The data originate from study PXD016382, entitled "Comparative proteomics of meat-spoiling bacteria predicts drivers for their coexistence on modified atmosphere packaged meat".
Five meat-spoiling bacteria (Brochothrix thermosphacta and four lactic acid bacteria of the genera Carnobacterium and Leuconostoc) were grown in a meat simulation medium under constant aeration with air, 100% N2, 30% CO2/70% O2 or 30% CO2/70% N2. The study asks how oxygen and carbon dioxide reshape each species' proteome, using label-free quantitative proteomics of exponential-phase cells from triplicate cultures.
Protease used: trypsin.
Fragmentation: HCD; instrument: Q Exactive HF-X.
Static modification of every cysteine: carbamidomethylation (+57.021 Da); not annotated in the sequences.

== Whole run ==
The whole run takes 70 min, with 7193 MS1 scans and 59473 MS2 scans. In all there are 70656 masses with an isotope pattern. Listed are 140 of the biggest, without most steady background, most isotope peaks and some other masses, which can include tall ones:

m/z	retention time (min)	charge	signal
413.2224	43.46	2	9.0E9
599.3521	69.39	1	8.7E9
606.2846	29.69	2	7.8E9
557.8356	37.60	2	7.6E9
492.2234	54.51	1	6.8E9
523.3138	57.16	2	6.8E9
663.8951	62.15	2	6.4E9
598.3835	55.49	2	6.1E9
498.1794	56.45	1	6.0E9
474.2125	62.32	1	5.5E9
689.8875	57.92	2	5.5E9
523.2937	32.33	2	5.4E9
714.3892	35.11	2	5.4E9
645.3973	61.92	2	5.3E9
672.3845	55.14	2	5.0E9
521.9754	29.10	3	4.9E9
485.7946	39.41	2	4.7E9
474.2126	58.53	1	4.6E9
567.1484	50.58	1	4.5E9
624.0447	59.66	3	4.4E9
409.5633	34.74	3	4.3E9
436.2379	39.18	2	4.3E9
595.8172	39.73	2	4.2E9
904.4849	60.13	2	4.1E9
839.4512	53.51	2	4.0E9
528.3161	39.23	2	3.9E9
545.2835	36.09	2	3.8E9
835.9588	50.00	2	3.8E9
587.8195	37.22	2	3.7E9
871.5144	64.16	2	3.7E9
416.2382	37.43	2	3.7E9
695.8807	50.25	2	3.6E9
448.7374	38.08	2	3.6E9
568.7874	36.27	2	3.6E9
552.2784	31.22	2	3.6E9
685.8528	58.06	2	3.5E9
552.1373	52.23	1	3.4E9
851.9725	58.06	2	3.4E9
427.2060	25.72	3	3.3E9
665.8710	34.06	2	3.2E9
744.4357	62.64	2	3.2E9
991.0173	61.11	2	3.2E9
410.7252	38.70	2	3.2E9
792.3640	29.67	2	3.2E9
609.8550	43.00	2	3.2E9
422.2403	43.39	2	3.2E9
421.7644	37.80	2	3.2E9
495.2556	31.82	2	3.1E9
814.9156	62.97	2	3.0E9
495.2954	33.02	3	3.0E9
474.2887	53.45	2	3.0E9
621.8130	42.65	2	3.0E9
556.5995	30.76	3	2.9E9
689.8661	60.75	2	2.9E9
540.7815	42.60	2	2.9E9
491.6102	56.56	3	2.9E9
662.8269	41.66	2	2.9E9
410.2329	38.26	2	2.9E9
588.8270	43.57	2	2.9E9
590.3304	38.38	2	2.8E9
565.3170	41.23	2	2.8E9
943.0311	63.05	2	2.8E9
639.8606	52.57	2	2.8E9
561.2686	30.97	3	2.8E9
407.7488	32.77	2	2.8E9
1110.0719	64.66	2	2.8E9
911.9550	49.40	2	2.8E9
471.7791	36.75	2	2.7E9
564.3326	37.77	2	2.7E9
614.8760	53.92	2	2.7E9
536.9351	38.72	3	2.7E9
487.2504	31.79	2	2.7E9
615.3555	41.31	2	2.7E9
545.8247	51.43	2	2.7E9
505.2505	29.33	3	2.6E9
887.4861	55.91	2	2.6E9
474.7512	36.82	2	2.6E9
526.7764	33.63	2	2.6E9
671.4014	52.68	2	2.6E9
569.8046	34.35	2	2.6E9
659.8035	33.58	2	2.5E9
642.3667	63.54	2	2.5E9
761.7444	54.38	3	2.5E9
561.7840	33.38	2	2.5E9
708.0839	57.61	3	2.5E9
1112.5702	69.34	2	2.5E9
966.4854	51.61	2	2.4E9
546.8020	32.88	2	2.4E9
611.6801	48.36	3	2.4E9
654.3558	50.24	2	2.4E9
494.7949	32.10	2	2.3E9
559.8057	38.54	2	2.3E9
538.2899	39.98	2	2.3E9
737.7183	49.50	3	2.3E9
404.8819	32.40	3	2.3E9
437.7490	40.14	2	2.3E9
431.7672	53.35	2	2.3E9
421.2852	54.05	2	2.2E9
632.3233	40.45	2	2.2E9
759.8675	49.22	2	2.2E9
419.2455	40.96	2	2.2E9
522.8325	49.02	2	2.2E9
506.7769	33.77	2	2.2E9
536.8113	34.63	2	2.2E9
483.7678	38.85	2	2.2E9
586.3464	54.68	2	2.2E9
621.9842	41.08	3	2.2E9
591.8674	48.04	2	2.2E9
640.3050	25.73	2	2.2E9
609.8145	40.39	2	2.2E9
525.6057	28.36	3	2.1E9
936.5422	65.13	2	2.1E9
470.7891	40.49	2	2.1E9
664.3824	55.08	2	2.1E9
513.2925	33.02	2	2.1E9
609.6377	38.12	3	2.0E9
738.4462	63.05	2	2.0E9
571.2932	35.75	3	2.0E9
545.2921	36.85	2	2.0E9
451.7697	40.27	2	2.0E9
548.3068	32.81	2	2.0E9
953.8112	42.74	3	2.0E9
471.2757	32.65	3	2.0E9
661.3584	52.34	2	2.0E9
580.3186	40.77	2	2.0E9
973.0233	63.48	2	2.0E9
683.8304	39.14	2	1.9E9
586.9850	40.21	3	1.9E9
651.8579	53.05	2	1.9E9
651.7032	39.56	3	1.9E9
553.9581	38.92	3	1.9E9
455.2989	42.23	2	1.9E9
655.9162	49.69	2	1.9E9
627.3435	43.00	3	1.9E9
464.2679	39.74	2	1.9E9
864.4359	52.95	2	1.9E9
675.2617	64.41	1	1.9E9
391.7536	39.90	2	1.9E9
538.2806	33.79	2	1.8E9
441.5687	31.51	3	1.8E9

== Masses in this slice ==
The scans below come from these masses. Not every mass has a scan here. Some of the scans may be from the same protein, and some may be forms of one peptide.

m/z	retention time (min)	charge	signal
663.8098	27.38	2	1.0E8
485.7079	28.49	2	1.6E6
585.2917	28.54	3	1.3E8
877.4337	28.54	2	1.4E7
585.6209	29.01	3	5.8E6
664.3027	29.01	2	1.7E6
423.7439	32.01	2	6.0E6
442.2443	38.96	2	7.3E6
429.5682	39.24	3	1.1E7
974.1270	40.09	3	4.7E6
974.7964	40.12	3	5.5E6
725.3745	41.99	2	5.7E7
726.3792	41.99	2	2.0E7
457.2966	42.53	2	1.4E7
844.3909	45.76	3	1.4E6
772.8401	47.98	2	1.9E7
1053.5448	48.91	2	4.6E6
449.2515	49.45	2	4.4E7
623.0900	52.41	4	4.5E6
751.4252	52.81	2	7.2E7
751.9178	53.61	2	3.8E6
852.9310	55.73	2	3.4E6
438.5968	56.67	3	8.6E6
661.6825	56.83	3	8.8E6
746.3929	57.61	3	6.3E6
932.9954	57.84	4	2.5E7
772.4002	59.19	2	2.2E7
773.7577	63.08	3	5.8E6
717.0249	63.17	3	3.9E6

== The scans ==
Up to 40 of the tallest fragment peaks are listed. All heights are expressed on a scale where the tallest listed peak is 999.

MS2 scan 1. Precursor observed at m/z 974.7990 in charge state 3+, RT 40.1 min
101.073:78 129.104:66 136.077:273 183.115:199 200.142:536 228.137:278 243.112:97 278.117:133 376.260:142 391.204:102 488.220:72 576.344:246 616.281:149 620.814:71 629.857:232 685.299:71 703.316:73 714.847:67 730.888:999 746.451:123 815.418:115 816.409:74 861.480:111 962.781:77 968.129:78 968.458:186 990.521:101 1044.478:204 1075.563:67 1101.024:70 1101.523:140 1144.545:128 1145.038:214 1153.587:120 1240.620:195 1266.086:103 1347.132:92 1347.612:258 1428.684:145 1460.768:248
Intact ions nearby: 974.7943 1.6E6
Best match: QVYNQSISDNQSQGMSYEDAVAETKK isolated at M+2 (0.90)
Source protein: D-alanyl-D-alanine carboxypeptidase (CKN69_01565, A0A7Z8D0B9)
Ions assigned:
* 101.073 = a1
* 129.104 = y1-H2O
* 136.077 = immonium Y
* 200.142 = a2
* 228.137 = b2
* 243.112 = int NQ
* 278.117 = int YN
* 376.260 = y3
* 391.204 = b3
* 488.220 = b4-NH3
* 576.344 = y5
* 616.281 = b5-NH3
* 620.814 = y11 2+
* 703.316 = b6-NH3
* 714.847 = y13 2+
* 746.451 = y7
* 815.418 = b7-H2O
* 861.480 = y8
* 968.129 = p-H2O 3+
* 968.458 = p-NH3 3+
* 990.521 = y9
* 1044.478 = y19 2+
* 1101.024 = y20 2+
* 1101.523 = y20 2+ iso1
* 1144.545 = y21 2+
* 1145.038 = y21 2+ iso1
* 1153.587 = y10
* 1240.620 = y11
* 1347.132 = y24 2+
* 1347.612 = b12-NH3
* 1428.684 = y13

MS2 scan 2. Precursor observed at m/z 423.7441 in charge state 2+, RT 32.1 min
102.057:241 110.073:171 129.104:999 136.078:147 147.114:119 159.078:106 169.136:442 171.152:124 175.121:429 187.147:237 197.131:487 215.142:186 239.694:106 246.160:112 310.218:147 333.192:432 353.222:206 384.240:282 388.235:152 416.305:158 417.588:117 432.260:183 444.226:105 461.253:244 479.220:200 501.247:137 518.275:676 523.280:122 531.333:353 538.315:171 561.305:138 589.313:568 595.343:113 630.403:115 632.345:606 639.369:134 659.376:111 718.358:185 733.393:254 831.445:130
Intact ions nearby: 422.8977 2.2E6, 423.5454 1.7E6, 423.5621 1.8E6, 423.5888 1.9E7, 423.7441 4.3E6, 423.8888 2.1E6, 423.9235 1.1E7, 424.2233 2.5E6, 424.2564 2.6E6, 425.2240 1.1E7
Best match: LTAESIGR (0.90)
Source protein: P-type Cu(+) transporter (CKN69_03950, A0A7Z8G5A6)
Ions assigned:
* 102.057 = immonium E
* 175.121 = y1
* 187.147 = a2
* 197.131 = b2-H2O
* 215.142 = b2
* 432.260 = y4
* 561.305 = y5
* 632.345 = y6
* 733.393 = y7
Looks chimeric with: IKPVLEAGQSAR, 3+, precursor 423.59. Ions: y2 246.160, y3 333.192, y4 461.253, y5 518.275, y6 589.313, y7 718.358, y8 831.445

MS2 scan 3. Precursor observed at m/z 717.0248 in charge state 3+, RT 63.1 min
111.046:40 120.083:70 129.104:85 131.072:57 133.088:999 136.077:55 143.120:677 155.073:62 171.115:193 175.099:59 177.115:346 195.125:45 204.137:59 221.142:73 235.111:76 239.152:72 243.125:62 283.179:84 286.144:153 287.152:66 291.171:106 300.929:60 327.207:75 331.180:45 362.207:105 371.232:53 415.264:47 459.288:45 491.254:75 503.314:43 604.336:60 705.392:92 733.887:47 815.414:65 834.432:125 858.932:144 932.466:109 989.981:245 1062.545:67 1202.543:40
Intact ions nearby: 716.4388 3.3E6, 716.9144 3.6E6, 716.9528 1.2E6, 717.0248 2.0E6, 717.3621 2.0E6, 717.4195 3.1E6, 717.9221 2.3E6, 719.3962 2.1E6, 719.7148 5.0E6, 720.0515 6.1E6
Best match: GIDFSYFEKDIETLEASGK (0.99)
Source protein: P-type Cu(+) transporter (CKN69_03950, A0A7Z8G5A6)
Ions assigned:
* 120.083 = immonium F
* 129.104 = y1-H2O
* 136.077 = immonium Y
* 143.120 = a2
* 171.115 = b2
* 204.137 = y2
* 235.111 = int FS
* 286.144 = b3
* 291.171 = y3
* 362.207 = y4
* 491.254 = y5
* 604.336 = y6
* 705.392 = y7
* 733.887 = y13 2+
* 815.414 = y14 2+
* 834.432 = y8
* 858.932 = y15 2+
* 932.466 = y16 2+
* 989.981 = y17 2+
* 1062.545 = y10
* 1202.543 = b10

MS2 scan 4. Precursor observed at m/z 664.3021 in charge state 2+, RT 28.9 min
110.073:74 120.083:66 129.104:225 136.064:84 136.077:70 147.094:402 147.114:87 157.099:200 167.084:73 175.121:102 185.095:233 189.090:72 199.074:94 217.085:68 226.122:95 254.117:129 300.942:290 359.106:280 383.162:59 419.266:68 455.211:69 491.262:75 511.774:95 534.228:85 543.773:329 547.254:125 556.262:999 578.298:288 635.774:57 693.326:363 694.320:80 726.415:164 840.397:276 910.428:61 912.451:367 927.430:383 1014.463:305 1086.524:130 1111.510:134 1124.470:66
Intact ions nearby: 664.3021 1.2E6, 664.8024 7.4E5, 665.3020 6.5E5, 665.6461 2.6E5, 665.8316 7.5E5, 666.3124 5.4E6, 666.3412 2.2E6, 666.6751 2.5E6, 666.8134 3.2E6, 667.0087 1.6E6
Best match: ESPSSFN(deam)SQTSR (0.99)
Source protein: Nitroreductase (CKN69_10415, A0A2R8A0D6)
Ions assigned:
* 120.083 = immonium F
* 157.099 = int SP-CO
* 167.084 = int SP-H2O
* 175.121 = y1
* 185.095 = int SP
* 189.090 = a2
* 199.074 = b2-H2O
* 217.085 = b2
* 383.162 = b4-H2O
* 455.211 = y8-H2O 2+
* 491.262 = y4
* 534.228 = int PSSFN(deam)
* 547.254 = y10-H2O 2+
* 556.262 = y10 2+
* 578.298 = y5
* 693.326 = y6
* 840.397 = y7
* 927.430 = y8
* 1014.463 = y9
* 1111.510 = y10

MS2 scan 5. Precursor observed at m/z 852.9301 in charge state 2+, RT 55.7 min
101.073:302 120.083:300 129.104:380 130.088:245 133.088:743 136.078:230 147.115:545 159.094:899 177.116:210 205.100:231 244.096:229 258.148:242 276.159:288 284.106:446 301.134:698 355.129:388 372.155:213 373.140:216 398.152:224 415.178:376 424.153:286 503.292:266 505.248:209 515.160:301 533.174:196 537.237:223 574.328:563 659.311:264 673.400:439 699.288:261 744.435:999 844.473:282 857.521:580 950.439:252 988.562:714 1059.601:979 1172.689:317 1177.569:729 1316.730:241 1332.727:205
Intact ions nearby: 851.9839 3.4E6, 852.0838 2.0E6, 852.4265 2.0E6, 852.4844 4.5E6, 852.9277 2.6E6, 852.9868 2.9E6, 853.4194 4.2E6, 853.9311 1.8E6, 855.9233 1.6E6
Best match: EDQCLAMIAVADQIK (0.99)
Source protein: P-type Cu(+) transporter (CKN69_03950, A0A7Z8G5A6)
Ions assigned:
* 101.073 = immonium Q
* 129.104 = y1-H2O
* 130.088 = y1-NH3
* 147.115 = y1
* 244.096 = int DQ
* 355.129 = b3-H2O
* 373.140 = b3
* 503.292 = y4
* 515.160 = b4-H2O
* 533.174 = b4
* 574.328 = y5
* 673.400 = y6
* 699.288 = b6-H2O
* 744.435 = y7
* 857.521 = y8
* 988.562 = y9
* 1059.601 = y10
* 1172.689 = y11
* 1332.727 = y12
Looks chimeric with: WNNLGGLYQSFYDK, 2+, precursor 852.91. Ions: b2 301.134, b3 415.178, y5 659.311, y7 950.439, y10 1177.569

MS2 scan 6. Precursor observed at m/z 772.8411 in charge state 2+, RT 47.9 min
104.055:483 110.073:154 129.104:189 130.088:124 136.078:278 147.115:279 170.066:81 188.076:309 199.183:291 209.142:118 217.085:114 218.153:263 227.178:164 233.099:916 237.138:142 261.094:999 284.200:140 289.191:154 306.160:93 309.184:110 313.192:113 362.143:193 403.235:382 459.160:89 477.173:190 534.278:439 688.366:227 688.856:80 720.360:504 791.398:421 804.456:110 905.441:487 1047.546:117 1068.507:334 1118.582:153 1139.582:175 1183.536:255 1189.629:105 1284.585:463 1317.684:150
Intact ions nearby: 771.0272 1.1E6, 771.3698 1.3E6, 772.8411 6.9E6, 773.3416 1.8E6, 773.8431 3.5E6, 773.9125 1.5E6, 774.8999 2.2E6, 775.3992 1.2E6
Best match: METDYNAWMNAAK (0.99)
Source protein: D-alanyl-D-alanine carboxypeptidase (CKN69_01565, A0A7Z8D0B9)
Ions assigned:
* 104.055 = immonium M
* 129.104 = y1-H2O
* 130.088 = y1-NH3
* 136.078 = immonium Y
* 147.115 = y1
* 217.085 = int TD
* 218.153 = y2
* 233.099 = a2
* 261.094 = b2
* 289.191 = y3
* 362.143 = b3
* 403.235 = y4
* 459.160 = b4-H2O
* 477.173 = b4
* 534.278 = y5
* 720.360 = y6
* 791.398 = y7
* 905.441 = y8
* 1068.507 = y9
* 1183.536 = y10
* 1284.585 = y11
Looks chimeric with: ILGAAADQGASLSEIK, 2+, precursor 772.43. Ions: b2 227.178, b3 284.200, y8 804.456, y10 1047.546, y11 1118.582, y12 1189.629, y14 1317.684

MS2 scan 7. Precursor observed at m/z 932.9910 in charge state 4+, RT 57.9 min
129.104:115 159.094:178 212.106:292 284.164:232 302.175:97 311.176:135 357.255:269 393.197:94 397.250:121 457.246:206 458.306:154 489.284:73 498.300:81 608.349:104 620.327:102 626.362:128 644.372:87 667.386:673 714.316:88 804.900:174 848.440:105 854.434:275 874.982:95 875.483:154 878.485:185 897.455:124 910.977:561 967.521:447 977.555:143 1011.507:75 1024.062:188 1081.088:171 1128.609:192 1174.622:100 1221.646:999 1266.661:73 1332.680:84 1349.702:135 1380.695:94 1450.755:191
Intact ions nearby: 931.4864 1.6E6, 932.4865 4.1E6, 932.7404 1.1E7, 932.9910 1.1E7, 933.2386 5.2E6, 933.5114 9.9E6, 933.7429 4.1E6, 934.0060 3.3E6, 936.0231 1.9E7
Best match: KQEAPLPNVSSNDWNLILVNNDHPMEAIETPLK isolated at M+2 (0.85)
Source protein: D-alanyl-D-alanine carboxypeptidase (CKN69_01565, A0A7Z8D0B9)
Ions assigned:
* 129.104 = y1-H2O
* 159.094 = immonium W
* 212.106 = int PN
* 311.176 = int PNV
* 357.255 = y3
* 457.246 = b4
* 458.306 = y4
* 489.284 = b9 2+
* 608.349 = int PLPNVS
* 667.386 = b6
* 804.900 = y14 2+
* 854.434 = y15 2+
* 878.485 = b8
* 897.455 = b16 2+
* 910.977 = y16 2+
* 967.521 = y17 2+
* 977.555 = b9
* 1024.062 = y18 2+
* 1081.088 = y19 2+
* 1128.609 = y10
* 1380.695 = b13

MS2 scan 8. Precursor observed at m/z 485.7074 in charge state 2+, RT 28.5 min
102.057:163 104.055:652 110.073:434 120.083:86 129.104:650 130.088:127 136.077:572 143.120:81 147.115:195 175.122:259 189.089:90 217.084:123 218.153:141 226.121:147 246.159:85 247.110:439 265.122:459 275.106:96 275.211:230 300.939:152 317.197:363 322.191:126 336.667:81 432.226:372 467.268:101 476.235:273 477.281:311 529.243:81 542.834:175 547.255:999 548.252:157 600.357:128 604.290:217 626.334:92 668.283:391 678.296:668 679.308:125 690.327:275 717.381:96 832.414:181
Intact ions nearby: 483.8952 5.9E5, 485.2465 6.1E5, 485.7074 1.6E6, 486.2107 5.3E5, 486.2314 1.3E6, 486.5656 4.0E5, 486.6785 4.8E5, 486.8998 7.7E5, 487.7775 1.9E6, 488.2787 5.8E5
Best match: EYMDDAAR (0.99)
Source protein: Nitroreductase (CKN69_10415, A0A2R8A0D6)
Ions assigned:
* 102.057 = a1
* 104.055 = immonium M
* 136.077 = immonium Y
* 175.122 = y1
* 246.159 = y2
* 265.122 = a2
* 275.106 = b2-H2O
* 317.197 = y3
* 432.226 = y4
* 529.243 = y5-H2O
* 547.255 = y5
* 678.296 = y6

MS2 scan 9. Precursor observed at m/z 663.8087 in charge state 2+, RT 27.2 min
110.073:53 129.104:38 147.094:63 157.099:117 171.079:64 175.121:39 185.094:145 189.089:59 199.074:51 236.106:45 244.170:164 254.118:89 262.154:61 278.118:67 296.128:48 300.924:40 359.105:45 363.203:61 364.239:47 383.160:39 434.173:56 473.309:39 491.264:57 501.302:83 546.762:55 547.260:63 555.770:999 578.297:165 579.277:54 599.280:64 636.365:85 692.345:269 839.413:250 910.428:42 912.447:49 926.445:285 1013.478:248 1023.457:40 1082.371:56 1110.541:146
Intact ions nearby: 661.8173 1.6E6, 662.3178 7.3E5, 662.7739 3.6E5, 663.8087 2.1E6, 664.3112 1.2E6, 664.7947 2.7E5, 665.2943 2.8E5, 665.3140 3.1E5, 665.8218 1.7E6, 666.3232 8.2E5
Against scan 4, the neutral mass is about 0.99 Da lighter. Shared peaks include scan 4's y1, y4 and y5. Moved by the same mass: scan 4's y6 to 692.345, y7 to 839.413, y8 to 926.445, y9 to 1013.478, y10 to 1110.541.
Best match: ESPSSFNSQTSR (0.99)
Source protein: Nitroreductase (CKN69_10415, A0A2R8A0D6)
Ions assigned:
* 157.099 = int SP-CO
* 175.121 = y1
* 185.094 = int SP
* 189.089 = a2
* 199.074 = b2-H2O
* 262.154 = y2
* 296.128 = b3-H2O
* 363.203 = y3
* 383.160 = b4-H2O
* 491.264 = y4
* 546.762 = y10-H2O 2+
* 547.260 = y10-NH3 2+
* 555.770 = y10 2+
* 578.297 = y5
* 599.280 = y11 2+
* 692.345 = y6
* 839.413 = y7
* 926.445 = y8
* 1013.478 = y9
* 1110.541 = y10

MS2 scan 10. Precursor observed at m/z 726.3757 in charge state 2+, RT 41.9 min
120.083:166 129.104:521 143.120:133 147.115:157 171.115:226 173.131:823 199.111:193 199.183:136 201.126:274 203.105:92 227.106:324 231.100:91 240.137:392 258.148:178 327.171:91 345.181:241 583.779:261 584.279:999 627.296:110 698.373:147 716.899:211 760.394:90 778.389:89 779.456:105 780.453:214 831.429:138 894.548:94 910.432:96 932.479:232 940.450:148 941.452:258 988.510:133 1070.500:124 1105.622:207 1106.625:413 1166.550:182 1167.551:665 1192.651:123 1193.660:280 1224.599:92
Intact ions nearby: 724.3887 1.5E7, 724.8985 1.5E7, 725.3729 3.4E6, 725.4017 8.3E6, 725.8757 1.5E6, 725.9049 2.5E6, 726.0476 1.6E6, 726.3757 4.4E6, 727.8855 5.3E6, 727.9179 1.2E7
Best match: GLIPEYDQTASQK isolated at M+2 (0.80)
Source protein: D-alanyl-D-alanine carboxypeptidase (CKN69_01565, A0A7Z8D0B9), if the peptide is right
Ions assigned:
* 129.104 = y1-H2O
* 143.120 = a2
* 147.115 = y1
* 171.115 = b2
* 258.148 = y2-NH3
* 345.181 = y3-NH3
* 583.779 = y10 2+
* 584.279 = y10 2+ iso1
* 940.450 = y8
* 941.452 = y8 iso1
* 1166.550 = y10
* 1167.551 = y10 iso1

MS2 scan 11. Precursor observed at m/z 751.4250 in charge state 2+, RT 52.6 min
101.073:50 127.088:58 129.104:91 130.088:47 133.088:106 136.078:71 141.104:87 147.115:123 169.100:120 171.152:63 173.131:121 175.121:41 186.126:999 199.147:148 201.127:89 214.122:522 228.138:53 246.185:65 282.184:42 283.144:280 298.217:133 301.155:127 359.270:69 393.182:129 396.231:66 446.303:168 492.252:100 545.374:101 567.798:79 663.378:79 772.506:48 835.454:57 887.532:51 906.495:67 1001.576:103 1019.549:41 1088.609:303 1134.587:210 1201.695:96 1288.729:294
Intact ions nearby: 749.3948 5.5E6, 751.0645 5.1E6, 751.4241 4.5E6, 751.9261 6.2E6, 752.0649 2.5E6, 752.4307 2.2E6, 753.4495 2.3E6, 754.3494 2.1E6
Best match: NVSLSNDNIVSLVK (0.99)
Source protein: Nitroreductase (CKN69_10415, A0A2R8A0D6)
Ions assigned:
* 129.104 = y1-H2O
* 130.088 = y1-NH3
* 147.115 = y1
* 173.131 = int SL-CO
* 186.126 = a2
* 201.127 = int SL
* 214.122 = b2
* 228.138 = int NI
* 246.185 = y2
* 283.144 = b3-H2O
* 301.155 = b3
* 359.270 = y3
* 396.231 = b4-H2O
* 446.303 = y4
* 545.374 = y5
* 772.506 = y7
* 887.532 = y8
* 1001.576 = y9
* 1088.609 = y10
* 1201.695 = y11
* 1288.729 = y12

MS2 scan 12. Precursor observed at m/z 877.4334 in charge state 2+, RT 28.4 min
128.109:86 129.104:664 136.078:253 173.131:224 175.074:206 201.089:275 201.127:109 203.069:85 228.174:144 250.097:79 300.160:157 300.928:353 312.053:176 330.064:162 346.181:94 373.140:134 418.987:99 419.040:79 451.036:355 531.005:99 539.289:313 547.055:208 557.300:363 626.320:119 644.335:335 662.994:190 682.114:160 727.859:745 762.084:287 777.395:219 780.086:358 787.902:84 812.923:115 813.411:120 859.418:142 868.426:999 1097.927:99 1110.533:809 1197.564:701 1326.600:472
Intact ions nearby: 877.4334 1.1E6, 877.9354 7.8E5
Best match: EAVKESPSSFNSQTSR (0.90)
Source protein: Nitroreductase (CKN69_10415, A0A2R8A0D6)
Ions assigned:
* 175.074 = int SS
* 201.089 = b2
* 228.174 = int VK
* 300.160 = b3
* 346.181 = y3-NH3
* 539.289 = b5-H2O
* 557.300 = b5
* 626.320 = b6-H2O
* 644.335 = b6
* 727.859 = y13 2+
* 777.395 = y14 2+
* 868.426 = p-H2O 2+
* 1110.533 = y10
* 1197.564 = y11
* 1326.600 = y12

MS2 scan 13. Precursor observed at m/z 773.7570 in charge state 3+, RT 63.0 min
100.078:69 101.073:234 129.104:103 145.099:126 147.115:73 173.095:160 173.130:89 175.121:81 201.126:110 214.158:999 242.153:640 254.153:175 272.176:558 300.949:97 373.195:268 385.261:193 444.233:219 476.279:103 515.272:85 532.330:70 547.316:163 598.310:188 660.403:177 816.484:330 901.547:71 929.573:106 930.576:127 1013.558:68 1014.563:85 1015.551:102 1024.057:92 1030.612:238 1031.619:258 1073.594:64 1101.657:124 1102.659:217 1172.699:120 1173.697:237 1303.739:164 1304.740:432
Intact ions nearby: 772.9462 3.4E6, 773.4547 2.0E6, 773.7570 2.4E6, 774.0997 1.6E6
Best match: ATVTFNTHTTTLEQLIASIEK isolated at M+1 (0.90)
Source protein: P-type Cu(+) transporter (CKN69_03950, A0A7Z8G5A6)
Ions assigned:
* 101.073 = immonium Q
* 129.104 = y1-H2O
* 145.099 = a2
* 147.115 = y1
* 173.095 = b2
* 254.153 = b3-H2O
* 476.279 = y4
* 547.316 = y5
* 660.403 = y6
* 901.547 = y8
* 1013.558 = y9-NH3
* 1014.563 = y9-NH3 iso1
* 1015.551 = y18-NH3 2+
* 1024.057 = y18 2+
* 1073.594 = y19 2+

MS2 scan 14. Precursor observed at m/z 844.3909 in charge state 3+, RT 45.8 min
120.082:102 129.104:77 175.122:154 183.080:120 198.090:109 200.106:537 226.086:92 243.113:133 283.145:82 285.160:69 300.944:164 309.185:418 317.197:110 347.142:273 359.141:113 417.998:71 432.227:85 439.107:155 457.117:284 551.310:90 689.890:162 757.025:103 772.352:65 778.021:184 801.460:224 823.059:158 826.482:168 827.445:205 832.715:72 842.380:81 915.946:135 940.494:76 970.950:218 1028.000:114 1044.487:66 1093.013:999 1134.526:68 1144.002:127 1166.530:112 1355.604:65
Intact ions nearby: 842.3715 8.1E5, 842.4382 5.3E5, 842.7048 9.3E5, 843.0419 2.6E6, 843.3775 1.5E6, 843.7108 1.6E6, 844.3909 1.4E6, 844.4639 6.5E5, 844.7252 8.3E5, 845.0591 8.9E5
Compared with scan 8, the neutral mass is about 1560.75 Da heavier. Recurring here: that scan's y1, y3 and y4.
Best match: AQM(ox)PFGSIEQAAGEKEYMDDAAR (0.90)
Source protein: Nitroreductase (CKN69_10415, A0A2R8A0D6)
Ions assigned:
* 120.082 = immonium F
* 175.122 = y1
* 183.080 = b2-NH3
* 200.106 = b2
* 283.145 = b3-CH4SO
* 317.197 = y3
* 347.142 = b3
* 432.227 = y4
* 778.021 = y21 3+
* 823.059 = p-CH4SO 3+
* 842.380 = y15 2+
* 970.950 = y18 2+
* 1044.487 = y19 2+
* 1093.013 = y20 2+
* 1134.526 = y21-CH4SO 2+
* 1166.530 = y21 2+
* 1355.604 = y12

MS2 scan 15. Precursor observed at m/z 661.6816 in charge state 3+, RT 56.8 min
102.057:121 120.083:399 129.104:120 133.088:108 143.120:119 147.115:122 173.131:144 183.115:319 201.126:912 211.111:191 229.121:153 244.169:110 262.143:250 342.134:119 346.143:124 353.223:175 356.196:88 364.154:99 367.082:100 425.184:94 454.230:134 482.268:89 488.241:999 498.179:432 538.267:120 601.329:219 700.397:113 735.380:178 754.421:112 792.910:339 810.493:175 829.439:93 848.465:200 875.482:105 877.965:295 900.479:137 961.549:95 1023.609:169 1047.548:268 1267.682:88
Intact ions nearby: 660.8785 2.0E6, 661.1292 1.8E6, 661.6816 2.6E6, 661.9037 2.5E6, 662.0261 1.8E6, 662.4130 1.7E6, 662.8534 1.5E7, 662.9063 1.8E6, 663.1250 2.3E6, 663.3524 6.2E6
Best match: EVGLTADHIFAEVLPEDK (0.99)
Source protein: P-type Cu(+) transporter (CKN69_03950, A0A7Z8G5A6)
Ions assigned:
* 102.057 = a1
* 120.083 = immonium F
* 129.104 = y1-H2O
* 147.115 = y1
* 201.126 = a2
* 211.111 = b2-H2O
* 229.121 = b2
* 262.143 = y2
* 342.134 = int PED
* 425.184 = int TADH
* 482.268 = b5-H2O
* 488.241 = y4
* 601.329 = y5
* 700.397 = y6
* 792.910 = y14 2+
* 829.439 = y7
* 877.965 = y16 2+
* 900.479 = y8
* 1047.548 = y9

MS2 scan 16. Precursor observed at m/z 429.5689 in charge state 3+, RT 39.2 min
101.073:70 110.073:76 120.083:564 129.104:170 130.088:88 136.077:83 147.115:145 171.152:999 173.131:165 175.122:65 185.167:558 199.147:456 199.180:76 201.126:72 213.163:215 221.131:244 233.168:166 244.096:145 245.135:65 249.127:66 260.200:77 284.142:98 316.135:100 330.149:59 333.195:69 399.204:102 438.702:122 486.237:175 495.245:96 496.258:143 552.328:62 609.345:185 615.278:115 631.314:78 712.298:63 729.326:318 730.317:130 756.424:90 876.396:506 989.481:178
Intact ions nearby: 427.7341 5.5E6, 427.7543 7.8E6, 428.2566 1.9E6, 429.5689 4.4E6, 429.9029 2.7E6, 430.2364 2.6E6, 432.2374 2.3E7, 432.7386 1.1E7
Best match: VVVLFNESHDK (0.99)
Source protein: Nitroreductase (CKN69_10415, A0A2R8A0D6)
Ions assigned:
* 110.073 = immonium H
* 120.083 = immonium F
* 129.104 = y1-H2O
* 130.088 = y1-NH3
* 147.115 = y1
* 171.152 = a2
* 185.167 = int VL-CO
* 199.147 = b2
* 213.163 = int VL
* 244.096 = int NE
* 399.204 = y3
* 438.702 = y7 2+
* 486.237 = y4
* 495.245 = y8 2+
* 615.278 = y5
* 712.298 = y6-NH3
* 729.326 = y6
* 876.396 = y7
* 989.481 = y8

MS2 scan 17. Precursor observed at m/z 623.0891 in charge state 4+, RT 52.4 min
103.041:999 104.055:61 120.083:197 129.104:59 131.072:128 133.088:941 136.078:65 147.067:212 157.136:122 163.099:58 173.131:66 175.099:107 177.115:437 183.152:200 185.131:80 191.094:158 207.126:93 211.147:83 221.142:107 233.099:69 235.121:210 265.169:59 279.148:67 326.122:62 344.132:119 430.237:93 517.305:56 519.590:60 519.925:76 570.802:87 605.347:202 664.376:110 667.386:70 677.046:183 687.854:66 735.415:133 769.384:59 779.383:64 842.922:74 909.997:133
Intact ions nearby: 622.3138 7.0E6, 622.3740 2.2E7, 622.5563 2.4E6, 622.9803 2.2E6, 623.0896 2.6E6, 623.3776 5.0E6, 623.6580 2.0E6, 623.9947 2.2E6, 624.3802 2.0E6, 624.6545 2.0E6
Best match: EMTVPIEEVQPHDLLSIKPGEK (0.60)
Source protein: P-type Cu(+) transporter (CKN69_03950, A0A7Z8G5A6), if the peptide is right
Ions assigned:
* 104.055 = immonium M
* 233.099 = a2
* 344.132 = b3-H2O
* 430.237 = y4
* 667.386 = y12 2+
* 677.046 = y18 3+
* 909.997 = y16 2+

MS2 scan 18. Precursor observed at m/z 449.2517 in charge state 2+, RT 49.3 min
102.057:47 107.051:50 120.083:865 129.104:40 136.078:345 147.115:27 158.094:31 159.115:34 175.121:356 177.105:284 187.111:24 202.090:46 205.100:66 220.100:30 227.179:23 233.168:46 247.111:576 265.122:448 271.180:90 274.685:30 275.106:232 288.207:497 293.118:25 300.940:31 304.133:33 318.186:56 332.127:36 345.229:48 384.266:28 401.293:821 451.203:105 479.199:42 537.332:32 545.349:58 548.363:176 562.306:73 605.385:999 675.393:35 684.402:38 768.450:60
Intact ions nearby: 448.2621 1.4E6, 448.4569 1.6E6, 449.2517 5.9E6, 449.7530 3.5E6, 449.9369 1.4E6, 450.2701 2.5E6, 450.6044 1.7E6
Best match: EYGFILR (0.99)
Source protein: D-alanyl-D-alanine carboxypeptidase (CKN69_01565, A0A7Z8D0B9)
Ions assigned:
* 102.057 = a1
* 120.083 = immonium F
* 136.078 = immonium Y
* 158.094 = y1-NH3
* 175.121 = y1
* 177.105 = int GF-CO
* 205.100 = int GF
* 227.179 = int IL
* 265.122 = a2
* 271.180 = y2-NH3
* 274.685 = y4 2+
* 275.106 = b2-H2O
* 288.207 = y2
* 293.118 = b2
* 318.186 = int GFI
* 332.127 = b3-H2O
* 384.266 = y3-NH3
* 401.293 = y3
* 479.199 = b4-H2O
* 548.363 = y4
* 605.385 = y5
* 768.450 = y6

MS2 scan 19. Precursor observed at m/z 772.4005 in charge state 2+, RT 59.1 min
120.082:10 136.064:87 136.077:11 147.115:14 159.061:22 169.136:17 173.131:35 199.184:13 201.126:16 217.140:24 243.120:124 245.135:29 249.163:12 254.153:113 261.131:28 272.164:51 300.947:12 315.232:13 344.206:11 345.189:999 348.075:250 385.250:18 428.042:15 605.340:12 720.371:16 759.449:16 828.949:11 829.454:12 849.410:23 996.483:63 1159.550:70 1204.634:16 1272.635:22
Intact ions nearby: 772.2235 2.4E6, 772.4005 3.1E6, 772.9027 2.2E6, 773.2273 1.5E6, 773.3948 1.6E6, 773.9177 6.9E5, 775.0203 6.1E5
Best match: GTILYFEDMDIVK (0.99)
Source protein: Nitroreductase (CKN69_10415, A0A2R8A0D6)
Ions assigned:
* 120.082 = immonium F
* 136.077 = immonium Y
* 147.115 = y1
* 254.153 = b3-H2O
* 272.164 = b3
* 385.250 = b4
* 605.340 = y5
* 720.371 = y6
* 849.410 = y7
* 996.483 = y8
* 1159.550 = y9
* 1272.635 = y10

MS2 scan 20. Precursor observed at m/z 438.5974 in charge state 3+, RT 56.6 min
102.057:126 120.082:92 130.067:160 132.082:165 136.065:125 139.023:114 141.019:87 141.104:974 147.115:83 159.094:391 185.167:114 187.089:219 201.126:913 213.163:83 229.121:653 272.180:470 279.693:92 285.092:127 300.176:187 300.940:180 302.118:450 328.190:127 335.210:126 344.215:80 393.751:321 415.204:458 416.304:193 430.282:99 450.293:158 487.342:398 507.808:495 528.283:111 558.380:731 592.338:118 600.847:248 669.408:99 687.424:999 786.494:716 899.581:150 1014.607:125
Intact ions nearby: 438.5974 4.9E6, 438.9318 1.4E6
Best match: LWDIVEAALRK (0.99)
Source protein: Nitroreductase (CKN69_10415, A0A2R8A0D6)
Ions assigned:
* 102.057 = immonium E
* 147.115 = y1
* 159.094 = immonium W
* 185.167 = int IV-CO
* 201.126 = int DI-CO
* 213.163 = int IV
* 229.121 = int DI
* 272.180 = a2
* 279.693 = y5 2+
* 300.176 = b2
* 302.118 = int WD
* 328.190 = int DIV
* 335.210 = y6-H2O 2+
* 344.215 = y6 2+
* 393.751 = y7 2+
* 415.204 = b3
* 416.304 = y3
* 450.293 = y8 2+
* 487.342 = y4
* 507.808 = y9 2+
* 558.380 = y5
* 592.338 = y10-NH3 2+
* 600.847 = y10 2+
* 669.408 = y6-H2O
* 687.424 = y6
* 786.494 = y7
* 899.581 = y8
* 1014.607 = y9

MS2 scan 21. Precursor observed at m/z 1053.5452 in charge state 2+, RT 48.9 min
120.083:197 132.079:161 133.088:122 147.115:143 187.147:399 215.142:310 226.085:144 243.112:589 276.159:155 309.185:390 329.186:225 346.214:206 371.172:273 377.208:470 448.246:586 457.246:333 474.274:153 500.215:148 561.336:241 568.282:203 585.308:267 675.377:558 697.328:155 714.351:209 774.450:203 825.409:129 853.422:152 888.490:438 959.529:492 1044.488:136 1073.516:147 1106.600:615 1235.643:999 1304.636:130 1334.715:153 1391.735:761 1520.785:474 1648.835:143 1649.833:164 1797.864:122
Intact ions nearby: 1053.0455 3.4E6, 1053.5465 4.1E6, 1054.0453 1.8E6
Best match: TLNQQEGVEFANVNLATEK isolated at M+1 (0.99)
Source protein: P-type Cu(+) transporter (CKN69_03950, A0A7Z8G5A6)
Ions assigned:
* 120.083 = immonium F
* 147.115 = y1
* 187.147 = a2
* 215.142 = b2
* 243.112 = int NQ
* 276.159 = y2
* 329.186 = b3
* 371.172 = int NQQ
* 377.208 = y3
* 448.246 = y4
* 457.246 = b4
* 500.215 = int NQQE
* 561.336 = y5
* 568.282 = b5-NH3
* 585.308 = b5
* 675.377 = y6
* 697.328 = b6-NH3
* 714.351 = b6
* 774.450 = y7
* 853.422 = b8-NH3
* 888.490 = y8
* 959.529 = y9
* 1106.600 = y10
* 1235.643 = y11
* 1334.715 = y12
* 1391.735 = y13
* 1520.785 = y14
* 1648.835 = y15
* 1649.833 = y15 iso1

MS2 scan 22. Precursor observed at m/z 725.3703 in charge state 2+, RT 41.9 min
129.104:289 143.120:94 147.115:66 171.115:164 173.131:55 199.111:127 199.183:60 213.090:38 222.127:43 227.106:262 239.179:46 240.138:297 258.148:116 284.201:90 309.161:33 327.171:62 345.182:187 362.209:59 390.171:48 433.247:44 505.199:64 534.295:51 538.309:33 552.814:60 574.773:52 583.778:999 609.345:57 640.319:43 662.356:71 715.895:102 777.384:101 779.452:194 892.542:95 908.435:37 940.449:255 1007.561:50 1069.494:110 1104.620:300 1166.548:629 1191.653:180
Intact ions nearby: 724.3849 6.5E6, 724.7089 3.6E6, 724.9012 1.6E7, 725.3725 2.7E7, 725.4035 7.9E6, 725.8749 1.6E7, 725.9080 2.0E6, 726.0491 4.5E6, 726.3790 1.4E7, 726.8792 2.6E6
Best match: GLIPEYDQTASQK (0.90)
Source protein: D-alanyl-D-alanine carboxypeptidase (CKN69_01565, A0A7Z8D0B9)
Ions assigned:
* 129.104 = y1-H2O
* 143.120 = a2
* 147.115 = y1
* 171.115 = b2
* 199.111 = int PE-CO
* 227.106 = int PE
* 258.148 = y2-NH3
* 284.201 = b3
* 345.182 = y3-NH3
* 362.209 = y3
* 390.171 = int PEY
* 433.247 = y4
* 505.199 = int PEYD
* 534.295 = y5
* 574.773 = y10-H2O 2+
* 583.778 = y10 2+
* 640.319 = y11 2+
* 662.356 = y6
* 777.384 = y7
* 940.449 = y8
* 1069.494 = y9
* 1166.548 = y10
Looks chimeric with: EKSPDIGLATVYR, 2+, precursor 724.90. Ions: y4 538.309, y5 609.345, y7 779.452, y8 892.542, y9 1007.561, y10 1104.620, y11 1191.653

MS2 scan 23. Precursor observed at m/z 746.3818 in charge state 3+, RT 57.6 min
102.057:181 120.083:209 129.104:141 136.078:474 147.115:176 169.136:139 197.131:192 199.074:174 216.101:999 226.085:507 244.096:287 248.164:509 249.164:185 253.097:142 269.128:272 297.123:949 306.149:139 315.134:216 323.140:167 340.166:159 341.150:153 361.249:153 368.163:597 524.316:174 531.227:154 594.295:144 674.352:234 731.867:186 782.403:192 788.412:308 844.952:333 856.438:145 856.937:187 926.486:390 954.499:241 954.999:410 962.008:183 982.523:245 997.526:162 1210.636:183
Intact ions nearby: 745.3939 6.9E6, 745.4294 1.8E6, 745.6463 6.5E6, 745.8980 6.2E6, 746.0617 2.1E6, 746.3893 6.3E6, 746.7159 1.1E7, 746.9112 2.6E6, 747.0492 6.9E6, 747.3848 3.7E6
Best match: ENAAYIIDHDLSLEEYITK (0.99)
Source protein: D-alanyl-D-alanine carboxypeptidase (CKN69_01565, A0A7Z8D0B9)
Ions assigned:
* 102.057 = a1
* 129.104 = y1-H2O
* 136.078 = immonium Y
* 147.115 = y1
* 216.101 = a2
* 226.085 = b2-H2O
* 244.096 = b2
* 248.164 = y2
* 253.097 = int DH
* 297.123 = b3-H2O
* 306.149 = int AAY
* 315.134 = b3
* 361.249 = y3
* 368.163 = b4-H2O
* 524.316 = y4
* 531.227 = b5-H2O
* 674.352 = y11 2+
* 731.867 = y12 2+
* 782.403 = y6
* 788.412 = y13 2+
* 844.952 = y14 2+
* 926.486 = y15 2+
* 962.008 = y16 2+
* 982.523 = y8
* 997.526 = y17 2+
* 1210.636 = y10

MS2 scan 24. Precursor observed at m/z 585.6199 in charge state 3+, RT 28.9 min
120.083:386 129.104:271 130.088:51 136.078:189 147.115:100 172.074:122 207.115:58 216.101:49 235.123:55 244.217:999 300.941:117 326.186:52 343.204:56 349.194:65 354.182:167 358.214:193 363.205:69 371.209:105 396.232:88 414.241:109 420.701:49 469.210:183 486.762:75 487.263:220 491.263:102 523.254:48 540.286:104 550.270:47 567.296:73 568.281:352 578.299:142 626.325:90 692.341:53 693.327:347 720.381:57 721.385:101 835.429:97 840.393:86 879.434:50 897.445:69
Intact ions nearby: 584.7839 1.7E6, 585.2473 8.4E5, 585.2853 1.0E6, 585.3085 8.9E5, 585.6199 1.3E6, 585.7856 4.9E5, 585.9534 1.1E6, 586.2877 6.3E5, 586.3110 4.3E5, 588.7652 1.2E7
Against scan 4, the neutral mass is about 427.25 Da heavier. Shared peaks include scan 4's y4, y5, y6 and y7.
Best match: EAVKESPSSFN(deam)SQTSR (0.90)
Source protein: Nitroreductase (CKN69_10415, A0A2R8A0D6)
Ions assigned:
* 120.083 = immonium F
* 363.205 = y3
* 420.701 = y7 2+
* 491.263 = y4
* 523.254 = b10-NH3 2+
* 578.299 = y5
* 626.325 = b6-H2O
* 693.327 = y6
* 840.393 = y7
* 897.445 = b9-H2O

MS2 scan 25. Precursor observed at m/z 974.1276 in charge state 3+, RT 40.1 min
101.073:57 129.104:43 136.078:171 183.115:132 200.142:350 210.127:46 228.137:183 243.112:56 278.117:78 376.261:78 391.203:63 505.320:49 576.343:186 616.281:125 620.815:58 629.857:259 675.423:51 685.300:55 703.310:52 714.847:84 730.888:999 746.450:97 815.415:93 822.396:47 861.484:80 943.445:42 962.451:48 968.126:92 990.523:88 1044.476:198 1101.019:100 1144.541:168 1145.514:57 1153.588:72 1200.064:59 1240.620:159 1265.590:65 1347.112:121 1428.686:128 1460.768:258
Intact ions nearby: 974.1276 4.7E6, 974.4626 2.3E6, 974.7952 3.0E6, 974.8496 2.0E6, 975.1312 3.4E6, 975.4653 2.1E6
Best match: QVYNQSISDNQSQGMSYEDAVAETKK (0.99)
Source protein: D-alanyl-D-alanine carboxypeptidase (CKN69_01565, A0A7Z8D0B9)
Ions assigned:
* 101.073 = a1
* 129.104 = y1-H2O
* 136.078 = immonium Y
* 200.142 = a2
* 210.127 = b2-H2O
* 228.137 = b2
* 243.112 = int NQ
* 278.117 = int YN
* 376.261 = y3
* 391.203 = b3
* 576.343 = y5
* 616.281 = b5-NH3
* 620.815 = y11 2+
* 703.310 = b6-NH3
* 714.847 = y13 2+
* 746.450 = y7
* 815.415 = b7-H2O
* 822.396 = y15 2+
* 861.484 = y8
* 943.445 = y17 2+
* 968.126 = p-H2O 3+
* 990.523 = y9
* 1044.476 = y19 2+
* 1101.019 = y20 2+
* 1144.541 = y21 2+
* 1153.588 = y10
* 1240.620 = y11
* 1265.590 = y23 2+
* 1347.112 = y24 2+
* 1428.686 = y13

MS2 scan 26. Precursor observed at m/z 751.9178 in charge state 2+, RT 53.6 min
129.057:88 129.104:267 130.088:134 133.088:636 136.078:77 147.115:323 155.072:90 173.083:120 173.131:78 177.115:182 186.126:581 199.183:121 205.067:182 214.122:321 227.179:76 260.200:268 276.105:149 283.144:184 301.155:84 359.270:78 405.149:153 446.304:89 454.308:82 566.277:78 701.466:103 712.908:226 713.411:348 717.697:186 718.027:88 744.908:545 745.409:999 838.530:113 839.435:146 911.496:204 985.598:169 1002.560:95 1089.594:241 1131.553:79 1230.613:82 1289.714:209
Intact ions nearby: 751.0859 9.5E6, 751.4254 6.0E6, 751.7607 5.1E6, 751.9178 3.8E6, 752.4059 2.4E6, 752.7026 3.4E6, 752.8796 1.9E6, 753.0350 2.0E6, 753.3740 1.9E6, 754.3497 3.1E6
Compared with scan 11, this peptide measures about 0.99 Da heavier. Recurring here: that scan's b2, b3, y1, y3 and y4. Moved by the same mass: that scan's y9 to 1002.560, y10 to 1089.594, y12 to 1289.714.
Best match: NVSLSNDN(deam)IVSLVK (0.50) or NVSLSN(deam)DNIVSLVK (0.45)
Source protein: Nitroreductase (CKN69_10415, A0A2R8A0D6)
Ions assigned (top candidate):
* 129.104 = y1-H2O
* 130.088 = y1-NH3
* 147.115 = y1
* 186.126 = a2
* 214.122 = b2
* 283.144 = b3-H2O
* 301.155 = b3
* 359.270 = y3
* 446.304 = y4
* 1002.560 = y9
* 1089.594 = y10
* 1289.714 = y12

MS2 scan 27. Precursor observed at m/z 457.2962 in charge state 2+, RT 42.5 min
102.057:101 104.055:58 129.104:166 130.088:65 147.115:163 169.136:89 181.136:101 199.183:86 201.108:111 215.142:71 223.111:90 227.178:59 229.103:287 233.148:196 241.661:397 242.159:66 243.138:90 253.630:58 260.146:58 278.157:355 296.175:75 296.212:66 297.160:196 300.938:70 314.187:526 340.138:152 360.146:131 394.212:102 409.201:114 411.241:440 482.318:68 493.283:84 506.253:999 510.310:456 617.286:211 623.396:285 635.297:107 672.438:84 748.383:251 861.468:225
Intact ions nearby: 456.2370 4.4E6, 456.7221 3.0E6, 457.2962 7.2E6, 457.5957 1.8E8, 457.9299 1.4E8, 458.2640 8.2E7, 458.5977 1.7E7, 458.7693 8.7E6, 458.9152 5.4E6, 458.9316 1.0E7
Best match: IQAIILDK (0.90)
Source protein: P-type Cu(+) transporter (CKN69_03950, A0A7Z8G5A6)
Ions assigned:
* 130.088 = y1-NH3
* 147.115 = y1
* 672.438 = y6

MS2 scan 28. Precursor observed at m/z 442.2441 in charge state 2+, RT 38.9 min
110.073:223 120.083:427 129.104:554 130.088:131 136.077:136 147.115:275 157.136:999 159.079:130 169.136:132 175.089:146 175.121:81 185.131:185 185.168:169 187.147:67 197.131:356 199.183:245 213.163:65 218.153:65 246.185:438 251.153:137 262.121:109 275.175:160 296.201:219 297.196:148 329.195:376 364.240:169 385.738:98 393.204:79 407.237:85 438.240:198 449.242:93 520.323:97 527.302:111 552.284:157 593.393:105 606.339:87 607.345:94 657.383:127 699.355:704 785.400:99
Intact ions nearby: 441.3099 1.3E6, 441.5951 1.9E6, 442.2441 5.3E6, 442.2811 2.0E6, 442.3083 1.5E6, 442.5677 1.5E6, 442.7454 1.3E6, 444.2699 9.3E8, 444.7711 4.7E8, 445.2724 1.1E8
Best match: AIFNYGAK (0.99)
Source protein: P-type Cu(+) transporter (CKN69_03950, A0A7Z8G5A6)
Ions assigned:
* 120.083 = immonium F
* 129.104 = y1-H2O
* 130.088 = y1-NH3
* 136.077 = immonium Y
* 147.115 = y1
* 157.136 = a2
* 185.131 = b2
* 218.153 = y2
* 262.121 = int FN
* 275.175 = y3
* 438.240 = y4
* 552.284 = y5
* 699.355 = y6

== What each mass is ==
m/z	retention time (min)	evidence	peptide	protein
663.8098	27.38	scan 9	ESPSSFNSQTSR	Nitroreductase (A0A2R8A0D6)
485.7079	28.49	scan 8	EYMDDAAR	Nitroreductase (A0A2R8A0D6)
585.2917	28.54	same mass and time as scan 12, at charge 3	EAVKESPSSFNSQTSR	Nitroreductase (A0A2R8A0D6)
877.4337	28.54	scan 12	EAVKESPSSFNSQTSR	Nitroreductase (A0A2R8A0D6)
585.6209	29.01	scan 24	EAVKESPSSFN(deam)SQTSR	Nitroreductase (A0A2R8A0D6)
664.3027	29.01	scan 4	ESPSSFN(deam)SQTSR	Nitroreductase (A0A2R8A0D6)
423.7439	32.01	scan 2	LTAESIGR	P-type Cu(+) transporter (A0A7Z8G5A6)
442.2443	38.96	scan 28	AIFNYGAK	P-type Cu(+) transporter (A0A7Z8G5A6)
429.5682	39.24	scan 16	VVVLFNESHDK	Nitroreductase (A0A2R8A0D6)
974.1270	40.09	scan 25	QVYNQSISDNQSQGMSYEDAVAETKK	D-alanyl-D-alanine carboxypeptidase (A0A7Z8D0B9)
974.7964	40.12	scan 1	QVYNQSISDNQSQGMSYEDAVAETKK isolated at M+2	D-alanyl-D-alanine carboxypeptidase (A0A7Z8D0B9)
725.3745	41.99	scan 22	GLIPEYDQTASQK	D-alanyl-D-alanine carboxypeptidase (A0A7Z8D0B9)
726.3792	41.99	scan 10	GLIPEYDQTASQK isolated at M+2 (uncertain)	D-alanyl-D-alanine carboxypeptidase (A0A7Z8D0B9), if the peptide is right
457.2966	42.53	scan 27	IQAIILDK	P-type Cu(+) transporter (A0A7Z8G5A6)
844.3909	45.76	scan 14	AQM(ox)PFGSIEQAAGEKEYMDDAAR	Nitroreductase (A0A2R8A0D6)
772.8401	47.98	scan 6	METDYNAWMNAAK	D-alanyl-D-alanine carboxypeptidase (A0A7Z8D0B9)
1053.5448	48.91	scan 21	TLNQQEGVEFANVNLATEK isolated at M+1	P-type Cu(+) transporter (A0A7Z8G5A6)
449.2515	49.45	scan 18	EYGFILR	D-alanyl-D-alanine carboxypeptidase (A0A7Z8D0B9)
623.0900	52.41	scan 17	EMTVPIEEVQPHDLLSIKPGEK (uncertain)	P-type Cu(+) transporter (A0A7Z8G5A6), if the peptide is right
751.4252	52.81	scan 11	NVSLSNDNIVSLVK	Nitroreductase (A0A2R8A0D6)
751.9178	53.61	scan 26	NVSLSNDN(deam)IVSLVK (site uncertain)	Nitroreductase (A0A2R8A0D6)
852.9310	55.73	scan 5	EDQCLAMIAVADQIK	P-type Cu(+) transporter (A0A7Z8G5A6)
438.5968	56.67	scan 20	LWDIVEAALRK	Nitroreductase (A0A2R8A0D6)
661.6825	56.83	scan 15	EVGLTADHIFAEVLPEDK	P-type Cu(+) transporter (A0A7Z8G5A6)
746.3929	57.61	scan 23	ENAAYIIDHDLSLEEYITK	D-alanyl-D-alanine carboxypeptidase (A0A7Z8D0B9)
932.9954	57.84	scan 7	KQEAPLPNVSSNDWNLILVNNDHPMEAIETPLK isolated at M+2	D-alanyl-D-alanine carboxypeptidase (A0A7Z8D0B9)
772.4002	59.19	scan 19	GTILYFEDMDIVK	Nitroreductase (A0A2R8A0D6)
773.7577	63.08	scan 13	ATVTFNTHTTTLEQLIASIEK isolated at M+1	P-type Cu(+) transporter (A0A7Z8G5A6)
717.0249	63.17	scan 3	GIDFSYFEKDIETLEASGK	P-type Cu(+) transporter (A0A7Z8G5A6)

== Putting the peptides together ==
- Scans 1, 6, 7, 18, 22, 23 and 25: 6 peptides of D-alanyl-D-alanine carboxypeptidase (CKN69_01565, A0A7Z8D0B9). These scans cover residues 47-79, 91-103, 123-148, 177-189, 197-203 and 227-245 of its 251 residues. Scan 10 may belong here too.
- Scans 2, 3, 5, 13, 15, 21, 27 and 28: 8 peptides of P-type Cu(+) transporter (CKN69_03950, A0A7Z8G5A6). These scans cover residues 29-68, 423-430, 473-480, 521-539, 547-561 and 587-612 of its 736 residues. Scan 17 may belong here too.
- Scans 4, 8, 9, 11, 12, 14, 16, 19, 20, 24 and 26: 8 peptides of Nitroreductase (CKN69_10415, A0A2R8A0D6). These scans cover residues 21-72, 94-106 and 172-194 of its 199 residues.